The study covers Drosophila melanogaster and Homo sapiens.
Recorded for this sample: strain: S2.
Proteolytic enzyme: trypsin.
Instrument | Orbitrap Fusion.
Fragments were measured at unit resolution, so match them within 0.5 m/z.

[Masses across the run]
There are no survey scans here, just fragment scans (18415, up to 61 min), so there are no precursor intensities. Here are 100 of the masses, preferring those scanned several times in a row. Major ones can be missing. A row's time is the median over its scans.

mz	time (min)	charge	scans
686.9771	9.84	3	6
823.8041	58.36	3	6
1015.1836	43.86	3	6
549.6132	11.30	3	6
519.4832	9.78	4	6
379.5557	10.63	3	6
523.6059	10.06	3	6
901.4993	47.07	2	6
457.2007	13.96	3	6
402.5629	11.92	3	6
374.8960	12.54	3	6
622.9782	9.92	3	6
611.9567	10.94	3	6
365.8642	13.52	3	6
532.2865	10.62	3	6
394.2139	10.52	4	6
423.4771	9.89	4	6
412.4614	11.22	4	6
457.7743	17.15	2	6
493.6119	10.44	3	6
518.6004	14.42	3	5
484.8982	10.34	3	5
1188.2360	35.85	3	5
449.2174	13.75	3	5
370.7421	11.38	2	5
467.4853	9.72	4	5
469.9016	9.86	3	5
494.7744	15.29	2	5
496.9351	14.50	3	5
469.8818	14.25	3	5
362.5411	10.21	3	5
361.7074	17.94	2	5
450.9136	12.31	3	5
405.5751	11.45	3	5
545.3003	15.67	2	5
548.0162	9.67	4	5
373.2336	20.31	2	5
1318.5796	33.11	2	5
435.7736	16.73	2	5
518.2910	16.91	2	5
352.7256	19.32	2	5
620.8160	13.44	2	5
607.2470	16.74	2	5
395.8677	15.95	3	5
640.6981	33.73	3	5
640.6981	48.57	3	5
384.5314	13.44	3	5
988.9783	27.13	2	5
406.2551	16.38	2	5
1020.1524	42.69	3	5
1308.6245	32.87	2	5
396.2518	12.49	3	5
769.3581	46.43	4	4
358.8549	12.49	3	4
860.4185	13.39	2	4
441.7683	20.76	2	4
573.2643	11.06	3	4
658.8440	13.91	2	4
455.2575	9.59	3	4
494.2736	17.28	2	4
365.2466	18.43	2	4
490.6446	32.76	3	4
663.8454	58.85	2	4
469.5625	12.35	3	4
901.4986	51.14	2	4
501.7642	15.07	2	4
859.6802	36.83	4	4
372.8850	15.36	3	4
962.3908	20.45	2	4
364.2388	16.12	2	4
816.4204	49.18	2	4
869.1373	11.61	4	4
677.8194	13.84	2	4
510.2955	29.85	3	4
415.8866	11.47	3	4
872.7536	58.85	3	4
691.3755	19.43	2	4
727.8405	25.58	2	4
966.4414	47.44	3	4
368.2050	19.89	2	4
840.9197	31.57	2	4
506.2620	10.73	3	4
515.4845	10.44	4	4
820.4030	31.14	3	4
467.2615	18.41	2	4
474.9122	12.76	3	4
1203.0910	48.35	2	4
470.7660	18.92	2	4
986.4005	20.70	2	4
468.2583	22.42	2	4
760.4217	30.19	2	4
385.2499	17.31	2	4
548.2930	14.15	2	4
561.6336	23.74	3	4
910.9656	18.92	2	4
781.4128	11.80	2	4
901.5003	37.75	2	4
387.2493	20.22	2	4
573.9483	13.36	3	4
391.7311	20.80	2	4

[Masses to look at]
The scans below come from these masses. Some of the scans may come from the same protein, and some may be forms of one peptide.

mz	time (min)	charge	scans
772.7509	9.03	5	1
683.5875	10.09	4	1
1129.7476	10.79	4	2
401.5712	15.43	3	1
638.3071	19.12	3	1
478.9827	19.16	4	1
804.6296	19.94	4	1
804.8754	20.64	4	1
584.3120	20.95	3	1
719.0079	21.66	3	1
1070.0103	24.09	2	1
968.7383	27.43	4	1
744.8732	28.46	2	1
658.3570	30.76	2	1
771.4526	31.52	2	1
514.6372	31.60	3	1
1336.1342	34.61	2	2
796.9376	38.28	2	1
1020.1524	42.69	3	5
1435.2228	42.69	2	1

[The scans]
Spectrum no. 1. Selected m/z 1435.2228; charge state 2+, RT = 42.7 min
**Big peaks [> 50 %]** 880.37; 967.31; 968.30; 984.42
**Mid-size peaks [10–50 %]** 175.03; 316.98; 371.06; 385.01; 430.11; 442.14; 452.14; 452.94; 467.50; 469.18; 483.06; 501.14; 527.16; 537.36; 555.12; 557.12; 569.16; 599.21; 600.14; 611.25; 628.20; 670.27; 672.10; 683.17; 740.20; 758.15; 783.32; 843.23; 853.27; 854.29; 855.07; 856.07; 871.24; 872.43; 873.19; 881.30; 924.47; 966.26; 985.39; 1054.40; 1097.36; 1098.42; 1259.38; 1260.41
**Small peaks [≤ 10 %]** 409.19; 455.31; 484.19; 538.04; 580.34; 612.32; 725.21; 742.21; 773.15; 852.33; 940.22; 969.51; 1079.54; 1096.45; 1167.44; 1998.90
First choice: GGSDLAQELILSLQNAYESPLAFNYR (firm, 99%)
From: Ribosomal RNA-processing protein 42 (Rrp42, Q29QQ9)
Interpreted peaks: 175.03 = y1, 316.98 = b4, 430.11 = b5, 452.14 = y3, 483.06 = b6-H2O, 501.14 = b6, 599.21 = y4, 600.14 = y4 M+1, 611.25 = b7-H2O, 612.32 = b7-H2O M+1, 670.27 = y5, 740.20 = b8-H2O, 758.15 = b8, 783.32 = y6, 843.23 = y14^2+ or a9, 853.27 = b9-H2O, 871.24 = b9, 872.43 = b9 M+1, 880.37 = y7, 881.30 = y7 M+1, 966.26 = b10-H2O, 967.31 = y8 or b10-NH3, 984.42 = b10, 985.39 = b10 M+1, 1079.54 = b11-H2O, 1096.45 = y9, 1097.36 = b11, 1098.42 = b11 M+1, 1167.44 = b12-NH3, 1259.38 = y10, 1260.41 = y10 M+1, 1998.90 = y17

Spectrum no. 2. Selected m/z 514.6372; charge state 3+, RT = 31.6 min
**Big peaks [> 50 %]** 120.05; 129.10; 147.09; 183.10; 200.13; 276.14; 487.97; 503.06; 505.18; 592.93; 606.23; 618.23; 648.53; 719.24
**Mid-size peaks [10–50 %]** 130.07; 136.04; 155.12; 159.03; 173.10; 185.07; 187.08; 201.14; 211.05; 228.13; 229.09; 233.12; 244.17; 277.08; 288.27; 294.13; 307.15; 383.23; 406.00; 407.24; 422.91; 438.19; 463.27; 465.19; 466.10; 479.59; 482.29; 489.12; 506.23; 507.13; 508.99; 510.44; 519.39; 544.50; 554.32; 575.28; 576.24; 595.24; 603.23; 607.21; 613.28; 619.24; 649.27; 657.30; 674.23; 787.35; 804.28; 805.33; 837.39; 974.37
First choice: IGIETVPLLVTVC(cam)K (firm, 99%)
From: Ribosomal RNA-processing protein 42 (Rrp42, Q29QQ9)
Interpreted peaks: 129.10 = y1-H2O, 147.09 = y1, 307.15 = y2, 406.00 = y3, 465.19 = y8^2+, 507.13 = y4, 606.23 = y5, 607.21 = y5 M+1, 613.28 = b6, 618.23 = b12^2+, 719.24 = y6

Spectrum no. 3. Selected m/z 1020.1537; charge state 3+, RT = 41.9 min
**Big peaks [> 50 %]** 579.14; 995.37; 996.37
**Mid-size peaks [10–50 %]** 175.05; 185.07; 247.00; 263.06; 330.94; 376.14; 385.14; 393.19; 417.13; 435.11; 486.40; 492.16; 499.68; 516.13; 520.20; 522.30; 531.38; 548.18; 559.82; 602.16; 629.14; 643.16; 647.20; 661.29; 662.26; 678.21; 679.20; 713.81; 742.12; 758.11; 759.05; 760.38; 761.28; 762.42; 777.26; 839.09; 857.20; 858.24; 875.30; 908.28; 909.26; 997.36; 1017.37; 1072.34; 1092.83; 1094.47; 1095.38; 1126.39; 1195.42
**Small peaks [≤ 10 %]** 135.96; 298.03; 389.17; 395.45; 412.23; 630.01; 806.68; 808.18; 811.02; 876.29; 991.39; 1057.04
First choice: IGDYVLVDPSAEEEVC(cam)STVSMVVSVSMR (firm, 98%)
From: Ribosomal RNA-processing protein 42 (Rrp42, Q29QQ9)
Interpreted peaks: 135.96 = immonium Y, 175.05 = y1, 389.17 = y7^2+, 393.19 = y3, 492.16 = y4, 520.20 = a5, 548.18 = b5, 579.14 = y5, 661.29 = b6, 678.21 = y6, 679.20 = y6 M+1, 760.38 = b7, 761.28 = b7 M+1, 777.26 = y7, 875.30 = b8, 876.29 = b8 M+1, 908.28 = y8, 909.26 = y8 M+1, 995.37 = y9, 996.37 = y9 M+1, 1092.83 = y20^2+, 1094.47 = y10, 1095.38 = y10 M+1, 1195.42 = y11

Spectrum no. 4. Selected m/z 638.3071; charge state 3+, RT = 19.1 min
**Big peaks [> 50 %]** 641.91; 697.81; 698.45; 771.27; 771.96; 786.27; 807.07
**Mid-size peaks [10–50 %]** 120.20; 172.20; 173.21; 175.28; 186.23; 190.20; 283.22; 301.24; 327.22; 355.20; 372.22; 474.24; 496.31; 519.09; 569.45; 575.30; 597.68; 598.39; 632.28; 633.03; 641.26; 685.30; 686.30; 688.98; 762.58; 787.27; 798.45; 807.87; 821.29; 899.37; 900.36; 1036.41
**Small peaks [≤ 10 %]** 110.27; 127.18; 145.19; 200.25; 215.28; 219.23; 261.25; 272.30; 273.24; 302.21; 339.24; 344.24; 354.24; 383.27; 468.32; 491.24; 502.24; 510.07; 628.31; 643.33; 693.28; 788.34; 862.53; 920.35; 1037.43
First choice: N(deam)GQAFLSGTHLTGGGAMHR (good, 95%)
From: Ribosomal RNA-processing protein 42 (Rrp42, Q29QQ9)
Interpreted peaks: 110.27 = immonium H, 120.20 = immonium F, 145.19 = a2, 173.21 = b2, 175.28 = y1, 283.22 = b3-H2O, 301.24 = b3, 344.24 = a4, 354.24 = b4-H2O, 355.20 = b4-NH3, 372.22 = b4, 491.24 = a5, 496.31 = y4-H2O, 502.24 = b5-NH3, 519.09 = y10^2+ or b5, 569.45 = y11^2+, 597.68 = y12^2+, 628.31 = y6, 632.28 = b6, 641.26 = y13^2+, 643.33 = b13^2+, 685.30 = y7, 686.30 = y7 M+1, 688.98 = y14-H2O^2+, 697.81 = y14^2+, 762.58 = y15-H2O^2+, 771.27 = y15^2+, 786.27 = y8, 787.27 = y8 M+1, 807.07 = y16^2+, 899.37 = y9 or y18^2+, 1036.41 = y10, 1037.43 = y10 M+1

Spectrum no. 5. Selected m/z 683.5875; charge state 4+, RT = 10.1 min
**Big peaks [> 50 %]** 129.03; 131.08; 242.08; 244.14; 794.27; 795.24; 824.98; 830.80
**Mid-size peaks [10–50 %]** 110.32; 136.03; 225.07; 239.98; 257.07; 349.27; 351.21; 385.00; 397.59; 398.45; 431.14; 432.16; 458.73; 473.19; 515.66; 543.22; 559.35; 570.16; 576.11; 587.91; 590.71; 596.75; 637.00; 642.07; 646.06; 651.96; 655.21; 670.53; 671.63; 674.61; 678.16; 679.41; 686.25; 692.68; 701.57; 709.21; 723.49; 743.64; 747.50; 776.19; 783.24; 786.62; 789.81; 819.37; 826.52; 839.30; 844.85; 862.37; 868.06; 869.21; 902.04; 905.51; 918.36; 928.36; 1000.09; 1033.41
First choice: LQSYAHVNQQQQQQQQPHQSTPK (firm, 99%)
From: Protein charlatan (chn, Q7YU81)
Interpreted peaks: 129.03 = y1-H2O, 136.03 = immonium Y, 242.08 = b2, 244.14 = y2, 349.27 = y6^2+, 432.16 = y4, 543.22 = y5-NH3, 678.16 = y17^3+, 747.50 = y19^3+, 794.27 = y7, 795.24 = y7 M+1, 830.80 = y21^3+, 905.51 = b15^2+, 1033.41 = y9-NH3

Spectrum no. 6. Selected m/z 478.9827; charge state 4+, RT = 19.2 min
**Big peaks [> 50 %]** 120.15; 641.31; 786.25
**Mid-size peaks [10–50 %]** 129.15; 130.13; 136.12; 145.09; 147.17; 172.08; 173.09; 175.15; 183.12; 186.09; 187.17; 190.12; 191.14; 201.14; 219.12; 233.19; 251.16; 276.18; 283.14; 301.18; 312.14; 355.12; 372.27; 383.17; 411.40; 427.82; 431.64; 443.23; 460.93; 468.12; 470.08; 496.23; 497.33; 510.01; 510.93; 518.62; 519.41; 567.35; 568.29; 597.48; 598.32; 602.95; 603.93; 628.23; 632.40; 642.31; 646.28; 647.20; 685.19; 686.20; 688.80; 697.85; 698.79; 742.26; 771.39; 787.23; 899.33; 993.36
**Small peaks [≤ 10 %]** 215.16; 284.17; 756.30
The same neutral mass as scan 4, in a different charge state and at about the same time. Shared peaks include scan 4's b6, y1, y6, y7, y8, y13^2+, y14^2+ and y15^2+.
First choice: N(deam)GQAFLSGTHLTGGGAMHR (fair, 80%) / NGQ(deam)AFLSGTHLTGGGAMHR (speculative, 15%)
The fragments leave the site open.
From: Ribosomal RNA-processing protein 42 (Rrp42, Q29QQ9)
Interpreted peaks under the best match: 120.15 = immonium F, 145.09 = a2, 173.09 = b2, 175.15 = y1, 283.14 = b3-H2O, 301.18 = b3, 312.14 = y2, 355.12 = b4-NH3, 372.27 = b4, 443.23 = y3, 496.23 = y4-H2O, 518.62 = y10^2+, 628.23 = y6, 632.40 = b6, 641.31 = y13^2+, 685.19 = y7, 686.20 = y7 M+1, 697.85 = y14^2+, 771.39 = y15^2+, 786.25 = y8, 787.23 = y8 M+1, 899.33 = y9 or y18^2+

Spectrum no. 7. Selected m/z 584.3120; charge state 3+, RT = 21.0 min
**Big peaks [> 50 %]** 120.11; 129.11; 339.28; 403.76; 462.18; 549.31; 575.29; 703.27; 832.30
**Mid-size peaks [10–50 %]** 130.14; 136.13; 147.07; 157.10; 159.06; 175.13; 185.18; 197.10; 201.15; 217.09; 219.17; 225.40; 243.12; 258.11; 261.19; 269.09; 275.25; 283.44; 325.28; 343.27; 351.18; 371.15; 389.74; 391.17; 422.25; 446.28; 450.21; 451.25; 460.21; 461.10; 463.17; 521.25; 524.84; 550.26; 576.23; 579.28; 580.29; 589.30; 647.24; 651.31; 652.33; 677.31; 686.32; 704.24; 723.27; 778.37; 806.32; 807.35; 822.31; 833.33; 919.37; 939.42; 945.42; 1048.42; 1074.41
First choice: RGHVVQELEQLASER (firm, 99%)
From: Nucleolar protein 16 (CG11563, Q8MZ24)
Interpreted peaks: 129.11 = a1, 157.10 = y1-H2O, 175.13 = y1, 197.10 = b2-NH3, 275.25 = b5^2+, 339.28 = b6^2+, 351.18 = b3, 391.17 = y3, 403.76 = b7^2+, 422.25 = a4, 450.21 = b4, 451.25 = b4 M+1, 460.21 = b8^2+, 462.18 = y4, 463.17 = y4 M+1, 521.25 = a5, 524.84 = b9^2+, 549.31 = b5, 550.26 = b5 M+1, 575.29 = y5, 576.23 = y5 M+1, 589.30 = b10^2+, 651.31 = y11^2+, 677.31 = b6, 686.32 = y6-NH3, 703.27 = y6, 704.24 = y6 M+1, 806.32 = b7, 807.35 = b7 M+1, 832.30 = y7, 833.33 = y7 M+1, 919.37 = b8, 945.42 = y8, 1048.42 = b9, 1074.41 = y9

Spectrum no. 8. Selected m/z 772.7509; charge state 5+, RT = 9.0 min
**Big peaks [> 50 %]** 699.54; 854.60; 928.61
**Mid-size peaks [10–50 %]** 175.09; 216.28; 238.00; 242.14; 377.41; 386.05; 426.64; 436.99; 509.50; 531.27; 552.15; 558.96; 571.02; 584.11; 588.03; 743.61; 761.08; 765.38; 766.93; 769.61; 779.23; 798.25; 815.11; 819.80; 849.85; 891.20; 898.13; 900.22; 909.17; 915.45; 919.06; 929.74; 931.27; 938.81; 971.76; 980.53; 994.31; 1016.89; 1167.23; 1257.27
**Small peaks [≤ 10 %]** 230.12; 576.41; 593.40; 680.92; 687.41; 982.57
First choice: IKVENDNDEDQENQQHQPHQQHHSQQQQQQR at M+1 (fair, 75%)
From: Protein charlatan (chn, Q7YU81), if the peptide is right
Interpreted peaks: 175.09 = y1, 216.28 = y3^2+, 242.14 = b2, 558.96 = y4, 584.11 = b5, 687.41 = y16^3+ or y5, 798.25 = y6-NH3, 815.11 = y6, 891.20 = b15-H2O^2+, 898.13 = b22^3+ or y14^2+, 900.22 = b15^2+, 1167.23 = y9

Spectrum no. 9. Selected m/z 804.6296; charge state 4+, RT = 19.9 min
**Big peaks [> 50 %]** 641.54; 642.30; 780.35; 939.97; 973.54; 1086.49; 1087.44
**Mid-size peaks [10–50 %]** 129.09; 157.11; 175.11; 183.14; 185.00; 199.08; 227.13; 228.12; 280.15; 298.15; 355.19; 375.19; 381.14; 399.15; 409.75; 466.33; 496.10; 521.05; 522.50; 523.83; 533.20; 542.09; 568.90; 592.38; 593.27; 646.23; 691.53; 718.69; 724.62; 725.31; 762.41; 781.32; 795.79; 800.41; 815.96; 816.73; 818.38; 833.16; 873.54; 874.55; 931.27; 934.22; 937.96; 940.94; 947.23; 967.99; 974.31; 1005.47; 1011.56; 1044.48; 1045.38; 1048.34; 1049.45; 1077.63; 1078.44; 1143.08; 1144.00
First choice: SPLTPANHILPEAEDAPYGGHTNGGQTDAER (firm, 99%)
From: LD40415p (Dmel\CG14005, Q9VMM4)
Interpreted peaks: 157.11 = a2 or y1-H2O, 175.11 = y1, 185.00 = b2, 280.15 = b3-H2O, 298.15 = b3, 375.19 = y3, 381.14 = b4-H2O, 399.15 = b4, 409.75 = b8^2+, 466.33 = b9^2+, 496.10 = b5, 724.62 = y21^3+, 762.41 = y22^3+, 780.35 = y15^2+, 815.96 = y16^2+, 818.38 = b8, 833.16 = y8 or b25^3+, 873.54 = y17^2+, 931.27 = b9, 937.96 = y18^2+, 939.97 = y27^3+, 947.23 = y9, 973.54 = y19^2+, 1044.48 = b10, 1045.38 = b10 M+1, 1048.34 = y10, 1086.49 = y21^2+, 1143.08 = y22^2+

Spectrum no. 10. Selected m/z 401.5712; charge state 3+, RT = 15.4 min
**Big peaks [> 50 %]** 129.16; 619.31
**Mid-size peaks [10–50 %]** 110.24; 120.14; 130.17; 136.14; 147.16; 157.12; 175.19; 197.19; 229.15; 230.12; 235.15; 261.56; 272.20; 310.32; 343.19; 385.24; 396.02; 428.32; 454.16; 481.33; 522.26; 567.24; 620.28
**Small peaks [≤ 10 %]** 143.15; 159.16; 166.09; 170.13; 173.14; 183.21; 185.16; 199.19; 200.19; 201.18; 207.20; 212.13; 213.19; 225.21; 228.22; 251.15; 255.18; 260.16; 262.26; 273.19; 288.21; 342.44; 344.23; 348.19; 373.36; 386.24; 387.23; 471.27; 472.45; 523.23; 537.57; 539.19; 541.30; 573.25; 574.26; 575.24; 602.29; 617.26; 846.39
First choice: KLDNLPHLPR (firm, 99%)
From: Probable U2 small nuclear ribonucleoprotein A' (U2A, Q9V4Q8)
Interpreted peaks: 157.12 = y1-H2O, 175.19 = y1, 225.21 = b2-NH3, 255.18 = y2-NH3, 272.20 = y2, 310.32 = y5^2+, 385.24 = y3, 386.24 = y3 M+1, 454.16 = b4-NH3, 471.27 = b4, 481.33 = y8^2+, 522.26 = y4, 523.23 = y4 M+1, 602.29 = y5-NH3, 619.31 = y5, 620.28 = y5 M+1, 846.39 = y7

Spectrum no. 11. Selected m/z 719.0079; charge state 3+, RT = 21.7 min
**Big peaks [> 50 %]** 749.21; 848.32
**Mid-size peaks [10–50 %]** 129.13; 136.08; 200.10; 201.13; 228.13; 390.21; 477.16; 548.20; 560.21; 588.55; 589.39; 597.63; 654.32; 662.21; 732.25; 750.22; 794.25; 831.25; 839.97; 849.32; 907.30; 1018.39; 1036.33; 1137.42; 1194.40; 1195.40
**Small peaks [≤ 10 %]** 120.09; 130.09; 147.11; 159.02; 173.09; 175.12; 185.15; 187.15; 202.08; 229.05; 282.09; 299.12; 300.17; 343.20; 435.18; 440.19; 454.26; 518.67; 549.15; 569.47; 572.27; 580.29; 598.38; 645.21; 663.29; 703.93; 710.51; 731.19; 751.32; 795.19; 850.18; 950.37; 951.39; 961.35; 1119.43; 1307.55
First choice: DYRPM(ox)DLETGLVSNASGSAR (firm, 99%)
From: Ribosomal RNA-processing protein 42 (Rrp42, Q29QQ9)
Interpreted peaks: 136.08 = immonium Y, 175.12 = y1, 228.13 = y2-H2O, 390.21 = y4, 435.18 = b3, 454.26 = b7^2+, 477.16 = y5, 518.67 = b8^2+, 548.20 = y6, 549.15 = y6 M+1, 560.21 = y12^2+, 597.63 = b10^2+, 654.32 = b11^2+, 662.21 = y7, 663.29 = y7 M+1, 703.93 = b12^2+, 731.19 = y8-H2O, 732.25 = y8-NH3, 749.21 = y8, 750.22 = y8 M+1, 794.25 = b6, 795.19 = b6 M+1, 839.97 = b15^2+, 848.32 = y9, 849.32 = y9 M+1, 907.30 = b7, 961.35 = y10, 1018.39 = y11, 1036.33 = b8, 1137.42 = b9, 1194.40 = b10, 1195.40 = b10 M+1, 1307.55 = b11

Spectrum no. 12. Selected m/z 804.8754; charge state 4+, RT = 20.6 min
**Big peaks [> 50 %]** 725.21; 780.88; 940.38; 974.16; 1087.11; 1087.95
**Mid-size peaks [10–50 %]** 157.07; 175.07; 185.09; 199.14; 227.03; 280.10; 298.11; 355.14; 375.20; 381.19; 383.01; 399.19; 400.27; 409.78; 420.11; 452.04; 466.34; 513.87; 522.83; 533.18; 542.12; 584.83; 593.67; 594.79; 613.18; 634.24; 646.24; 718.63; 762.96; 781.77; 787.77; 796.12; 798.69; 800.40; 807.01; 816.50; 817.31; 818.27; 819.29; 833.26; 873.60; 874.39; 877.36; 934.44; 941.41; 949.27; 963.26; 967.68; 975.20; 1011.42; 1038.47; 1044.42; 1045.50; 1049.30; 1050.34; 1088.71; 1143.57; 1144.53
Relative to scan 9, the neutral mass is about 0.98 Da heavier. Shared peaks include scan 9's b8, b8^2+, b9^2+, b10, y1, y3, y22^2+ and y27^3+.
First choice: SPLTPANHILPEAEDAPYGGHTN(deam)GGQTDAER (good, 90%)
From: LD40415p (Dmel\CG14005, Q9VMM4)
Interpreted peaks: 157.07 = a2 or y1-H2O, 175.07 = y1, 185.09 = b2, 280.10 = b3-H2O, 298.11 = b3, 375.20 = y3, 381.19 = b4-H2O, 399.19 = b4, 400.27 = b4 M+1, 409.78 = b8^2+, 466.34 = b9^2+, 522.83 = b10^2+, 725.21 = y21^3+, 762.96 = y22^3+, 780.88 = y15^2+, 816.50 = y16^2+, 818.27 = b8, 833.26 = y8, 877.36 = b17^2+, 940.38 = y27^3+, 974.16 = y19^2+, 1038.47 = y20^2+, 1044.42 = b10, 1045.50 = b10 M+1, 1049.30 = y10, 1050.34 = y10 M+1, 1087.11 = y21^2+, 1143.57 = y22^2+

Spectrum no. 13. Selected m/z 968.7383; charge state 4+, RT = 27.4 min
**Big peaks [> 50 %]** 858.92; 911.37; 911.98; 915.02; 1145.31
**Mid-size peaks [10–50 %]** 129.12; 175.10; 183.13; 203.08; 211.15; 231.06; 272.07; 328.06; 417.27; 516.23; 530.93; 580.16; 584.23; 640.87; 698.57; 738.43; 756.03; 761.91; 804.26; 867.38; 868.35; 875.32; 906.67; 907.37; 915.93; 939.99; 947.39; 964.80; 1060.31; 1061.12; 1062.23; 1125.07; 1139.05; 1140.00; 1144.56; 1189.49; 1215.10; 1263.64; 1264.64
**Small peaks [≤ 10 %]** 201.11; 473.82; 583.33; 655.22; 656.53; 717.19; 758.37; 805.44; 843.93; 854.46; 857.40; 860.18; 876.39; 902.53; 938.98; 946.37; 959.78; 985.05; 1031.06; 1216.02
First choice: TEPLPDEHHQLVNIEYKPTVTQLENAASHYLER (firm, 99%)
From: LD40415p (Dmel\CG14005, Q9VMM4)
Interpreted peaks: 175.10 = y1, 203.08 = a2, 231.06 = b2, 328.06 = b3, 417.27 = y3, 473.82 = y8^2+, 580.16 = y4, 717.19 = y5, 756.03 = b13^2+, 804.26 = y6, 805.44 = y6 M+1, 858.92 = y22^3+, 875.32 = y7, 876.39 = y7 M+1, 915.02 = y16^2+, 946.37 = y8, 1031.06 = y26^3+, 1060.31 = y9 or y18^2+, 1125.07 = y19^2+, 1144.56 = y29^3+, 1189.49 = y10

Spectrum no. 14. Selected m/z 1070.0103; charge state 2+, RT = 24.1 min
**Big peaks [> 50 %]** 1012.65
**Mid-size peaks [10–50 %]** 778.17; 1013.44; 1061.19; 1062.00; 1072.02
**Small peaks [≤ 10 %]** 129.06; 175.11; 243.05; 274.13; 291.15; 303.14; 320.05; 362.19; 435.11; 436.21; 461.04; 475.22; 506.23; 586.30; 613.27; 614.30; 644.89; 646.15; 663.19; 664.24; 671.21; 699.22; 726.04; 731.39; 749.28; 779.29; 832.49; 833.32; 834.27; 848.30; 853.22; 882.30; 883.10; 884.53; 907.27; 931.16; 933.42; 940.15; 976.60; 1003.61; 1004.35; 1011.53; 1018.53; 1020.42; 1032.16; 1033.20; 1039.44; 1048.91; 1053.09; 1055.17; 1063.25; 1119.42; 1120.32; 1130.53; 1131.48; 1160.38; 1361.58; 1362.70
Against scan 11, the neutral mass is about 16.00 Da lighter. Shared peaks include that scan's b3, y1, y8, y9 and y11. Shifted by that mass: scan 11's b6 to 778.17, b8 to 1020.42.
First choice: DYRPMDLETGLVSNASGSAR (firm, 99%)
From: Ribosomal RNA-processing protein 42 (Rrp42, Q29QQ9)
Interpreted peaks: 175.11 = y1, 435.11 = b3, 436.21 = b3 M+1, 663.19 = b5, 664.24 = b5 M+1, 731.39 = y8-H2O, 749.28 = y8, 778.17 = b6, 779.29 = b6 M+1, 848.30 = y9, 1012.65 = y19^2+, 1018.53 = y11, 1020.42 = b8, 1061.19 = precursor-H2O^2+, 1119.42 = y12, 1120.32 = y12 M+1, 1160.38 = b10-H2O, 1361.58 = y14, 1362.70 = y14 M+1

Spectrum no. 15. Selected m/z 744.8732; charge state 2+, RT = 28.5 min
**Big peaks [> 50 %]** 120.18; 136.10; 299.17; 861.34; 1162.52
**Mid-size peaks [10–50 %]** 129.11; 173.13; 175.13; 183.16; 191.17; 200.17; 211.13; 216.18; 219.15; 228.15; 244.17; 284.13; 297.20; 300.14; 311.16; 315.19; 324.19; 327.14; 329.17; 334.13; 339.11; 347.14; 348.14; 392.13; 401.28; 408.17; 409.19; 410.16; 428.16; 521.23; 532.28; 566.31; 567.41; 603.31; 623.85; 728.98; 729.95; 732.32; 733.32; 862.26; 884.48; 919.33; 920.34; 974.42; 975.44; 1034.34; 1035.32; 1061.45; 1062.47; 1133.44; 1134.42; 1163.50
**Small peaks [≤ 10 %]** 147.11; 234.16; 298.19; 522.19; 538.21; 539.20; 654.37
First choice: YYTSLEEAMLLR (firm, 99%)
From: LD40415p (Dmel\CG14005, Q9VMM4)
Interpreted peaks: 175.13 = y1, 299.17 = a2, 327.14 = b2, 401.28 = y3, 410.16 = b3-H2O, 428.16 = b3, 532.28 = y4, 603.31 = y5, 732.32 = y6, 733.32 = y6 M+1, 861.34 = y7, 862.26 = y7 M+1, 974.42 = y8, 975.44 = y8 M+1, 1061.45 = y9, 1062.47 = y9 M+1, 1162.52 = y10, 1163.50 = y10 M+1

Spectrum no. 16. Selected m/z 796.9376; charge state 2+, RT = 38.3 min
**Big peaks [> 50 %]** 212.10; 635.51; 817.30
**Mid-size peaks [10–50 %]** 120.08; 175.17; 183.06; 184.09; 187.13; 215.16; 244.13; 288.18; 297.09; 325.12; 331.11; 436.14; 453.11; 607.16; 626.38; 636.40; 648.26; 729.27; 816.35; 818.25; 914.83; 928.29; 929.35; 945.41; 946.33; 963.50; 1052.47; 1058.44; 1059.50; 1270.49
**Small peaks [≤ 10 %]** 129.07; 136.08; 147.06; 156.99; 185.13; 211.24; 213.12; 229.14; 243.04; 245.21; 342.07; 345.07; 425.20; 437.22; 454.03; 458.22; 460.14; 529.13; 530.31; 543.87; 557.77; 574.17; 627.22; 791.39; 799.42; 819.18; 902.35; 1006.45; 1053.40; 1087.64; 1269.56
First choice: (pyro)-QVIPNLQPLFESPK (firm, 99%)
From: Integrator complex subunit 3 (IntS3, Q7PLS8)
Interpreted peaks: 120.08 = immonium F, 129.07 = y1-H2O, 147.06 = y1, 183.06 = a2, 244.13 = y2, 331.11 = y3, 460.14 = y4, 607.16 = y5, 635.51 = y11^2+, 648.26 = b6, 817.30 = y7, 818.25 = y7 M+1, 945.41 = y8, 1058.44 = y9, 1269.56 = y11

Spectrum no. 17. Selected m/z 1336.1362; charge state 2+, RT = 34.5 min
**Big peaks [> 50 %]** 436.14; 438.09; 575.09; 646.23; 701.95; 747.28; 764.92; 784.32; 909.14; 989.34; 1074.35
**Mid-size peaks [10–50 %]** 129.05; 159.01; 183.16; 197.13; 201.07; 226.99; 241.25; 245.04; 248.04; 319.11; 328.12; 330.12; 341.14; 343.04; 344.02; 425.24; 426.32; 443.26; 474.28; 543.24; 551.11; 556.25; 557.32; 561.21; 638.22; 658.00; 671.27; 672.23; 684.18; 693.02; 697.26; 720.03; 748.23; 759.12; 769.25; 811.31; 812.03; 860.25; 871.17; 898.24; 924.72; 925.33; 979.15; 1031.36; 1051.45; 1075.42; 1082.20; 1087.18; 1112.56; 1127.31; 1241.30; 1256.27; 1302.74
First choice: VTATM(ox)LDAGITDLIISDNPYDC(cam)TR (good, 90%)
From: Ribosomal RNA-processing protein 42 (Rrp42, Q29QQ9)
Interpreted peaks: 183.16 = b2-H2O, 201.07 = b2, 436.14 = y3, 551.11 = y4, 697.26 = y5-NH3, 811.31 = y6, 898.24 = y15^2+, 925.33 = y7, 989.34 = b10, 1127.31 = y9

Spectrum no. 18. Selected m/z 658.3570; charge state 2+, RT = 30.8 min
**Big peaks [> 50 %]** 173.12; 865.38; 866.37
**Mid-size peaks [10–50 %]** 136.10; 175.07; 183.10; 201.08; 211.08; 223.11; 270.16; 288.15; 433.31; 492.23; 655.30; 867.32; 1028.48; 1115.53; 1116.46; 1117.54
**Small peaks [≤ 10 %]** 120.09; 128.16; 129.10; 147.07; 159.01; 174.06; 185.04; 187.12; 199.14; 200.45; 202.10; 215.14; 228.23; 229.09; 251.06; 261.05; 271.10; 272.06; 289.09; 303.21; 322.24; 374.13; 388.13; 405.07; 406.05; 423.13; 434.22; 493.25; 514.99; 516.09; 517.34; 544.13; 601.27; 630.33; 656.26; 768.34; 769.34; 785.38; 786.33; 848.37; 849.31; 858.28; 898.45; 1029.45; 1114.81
First choice: SISYPLYGLFR (firm, 99%)
From: Integrator complex subunit 3 (IntS3, Q7PLS8)
Interpreted peaks: 120.09 = immonium F, 136.10 = immonium Y, 173.12 = a2, 175.07 = y1, 183.10 = b2-H2O, 201.08 = b2, 270.16 = b3-H2O, 288.15 = b3, 322.24 = y2, 423.13 = a4, 433.31 = y7^2+, 492.23 = y4, 493.25 = y4 M+1, 655.30 = y5, 656.26 = y5 M+1, 768.34 = y6, 769.34 = y6 M+1, 848.37 = y7-NH3, 865.38 = y7, 866.37 = y7 M+1, 1028.48 = y8, 1029.45 = y8 M+1, 1115.53 = y9

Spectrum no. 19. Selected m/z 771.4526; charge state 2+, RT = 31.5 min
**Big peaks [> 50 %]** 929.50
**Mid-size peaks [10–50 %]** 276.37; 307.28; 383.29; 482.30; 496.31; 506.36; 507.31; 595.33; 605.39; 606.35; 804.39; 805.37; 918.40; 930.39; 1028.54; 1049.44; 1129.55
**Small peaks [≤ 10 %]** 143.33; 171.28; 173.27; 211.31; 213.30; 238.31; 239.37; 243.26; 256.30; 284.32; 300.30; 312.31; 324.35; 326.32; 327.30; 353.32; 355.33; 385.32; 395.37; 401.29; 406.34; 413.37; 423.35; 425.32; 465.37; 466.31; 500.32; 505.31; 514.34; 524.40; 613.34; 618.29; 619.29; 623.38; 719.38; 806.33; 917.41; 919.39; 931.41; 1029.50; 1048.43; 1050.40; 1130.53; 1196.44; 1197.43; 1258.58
The same neutral mass as scan 2, in a different charge state and at about the same time. Shared peaks include scan 2's b6, y2, y3, y4, y5, y6 and y8^2+.
First choice: IGIETVPLLVTVC(cam)K (firm, 99%)
From: Ribosomal RNA-processing protein 42 (Rrp42, Q29QQ9)
Interpreted peaks: 143.33 = a2, 171.28 = b2, 256.30 = a3, 284.32 = b3, 307.28 = y2, 385.32 = a4, 395.37 = b4-H2O, 406.34 = y3, 413.37 = b4, 465.37 = y8^2+, 496.31 = b5-H2O, 507.31 = y4, 514.34 = b5, 595.33 = b6-H2O, 606.35 = y5, 613.34 = b6, 719.38 = y6, 805.37 = b8-H2O, 806.33 = b8-H2O M+1, 929.50 = y8, 930.39 = y8 M+1, 1028.54 = y9, 1029.50 = y9 M+1, 1129.55 = y10, 1130.53 = y10 M+1

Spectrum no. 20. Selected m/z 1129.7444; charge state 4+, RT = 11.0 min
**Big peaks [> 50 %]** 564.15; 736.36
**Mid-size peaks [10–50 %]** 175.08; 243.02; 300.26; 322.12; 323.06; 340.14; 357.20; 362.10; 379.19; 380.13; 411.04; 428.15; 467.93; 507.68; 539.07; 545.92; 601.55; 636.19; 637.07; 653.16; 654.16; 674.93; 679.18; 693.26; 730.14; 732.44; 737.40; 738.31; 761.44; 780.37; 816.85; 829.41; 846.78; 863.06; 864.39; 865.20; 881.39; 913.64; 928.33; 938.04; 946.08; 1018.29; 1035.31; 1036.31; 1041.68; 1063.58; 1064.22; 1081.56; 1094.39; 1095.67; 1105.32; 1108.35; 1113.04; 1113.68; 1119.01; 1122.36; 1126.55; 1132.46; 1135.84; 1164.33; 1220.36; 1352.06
First choice: unidentified

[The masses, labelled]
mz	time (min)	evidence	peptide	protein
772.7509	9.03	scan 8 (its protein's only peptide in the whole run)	IKVENDNDEDQENQQHQPHQQHHSQQQQQQR at M+1 (uncertain)	chn, if the peptide is right (rests on one peptide)
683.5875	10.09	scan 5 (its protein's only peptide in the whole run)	LQSYAHVNQQQQQQQQPHQSTPK	chn (rests on one peptide)
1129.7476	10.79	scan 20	unknown	-
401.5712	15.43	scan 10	KLDNLPHLPR	U2A
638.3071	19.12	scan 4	N(deam)GQAFLSGTHLTGGGAMHR	Rrp42
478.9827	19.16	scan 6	N(deam)GQAFLSGTHLTGGGAMHR (site uncertain)	Rrp42
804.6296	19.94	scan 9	SPLTPANHILPEAEDAPYGGHTNGGQTDAER	LD40415p (Q9VMM4)
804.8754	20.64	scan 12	SPLTPANHILPEAEDAPYGGHTN(deam)GGQTDAER	LD40415p (Q9VMM4)
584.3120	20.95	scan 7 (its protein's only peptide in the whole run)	RGHVVQELEQLASER	Nucleolar protein 16 (Q8MZ24) (rests on one peptide)
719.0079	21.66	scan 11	DYRPM(ox)DLETGLVSNASGSAR	Rrp42
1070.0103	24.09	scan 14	DYRPMDLETGLVSNASGSAR	Rrp42
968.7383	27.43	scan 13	TEPLPDEHHQLVNIEYKPTVTQLENAASHYLER	LD40415p (Q9VMM4)
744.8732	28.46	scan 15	YYTSLEEAMLLR	LD40415p (Q9VMM4)
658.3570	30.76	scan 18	SISYPLYGLFR	IntS3
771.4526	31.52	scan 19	IGIETVPLLVTVC(cam)K	Rrp42
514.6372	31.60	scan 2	IGIETVPLLVTVC(cam)K	Rrp42
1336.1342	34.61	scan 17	VTATM(ox)LDAGITDLIISDNPYDC(cam)TR	Rrp42
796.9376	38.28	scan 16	(pyro)-QVIPNLQPLFESPK	IntS3
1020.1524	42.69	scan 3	IGDYVLVDPSAEEEVC(cam)STVSMVVSVSMR	Rrp42
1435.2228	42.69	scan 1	GGSDLAQELILSLQNAYESPLAFNYR	Rrp42

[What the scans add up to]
- Scans 1, 2, 3, 4, 6, 11, 14, 17 and 19: 6 peptides of Ribosomal RNA-processing protein 42 (Rrp42, Q29QQ9). These scans cover residues 31-50, 97-122 and 168-252 of its 296 residues.
- Scans 9, 12, 13 and 15: 3 peptides of LD40415p (Dmel\CG14005, Q9VMM4). These scans cover residues 11-22, 163-195 and 205-235 of its 317 residues.
- Scans 16 and 18: 2 peptides of Integrator complex subunit 3 (IntS3, Q7PLS8). These scans cover residues 444-457 and 656-666 of its 1068 residues.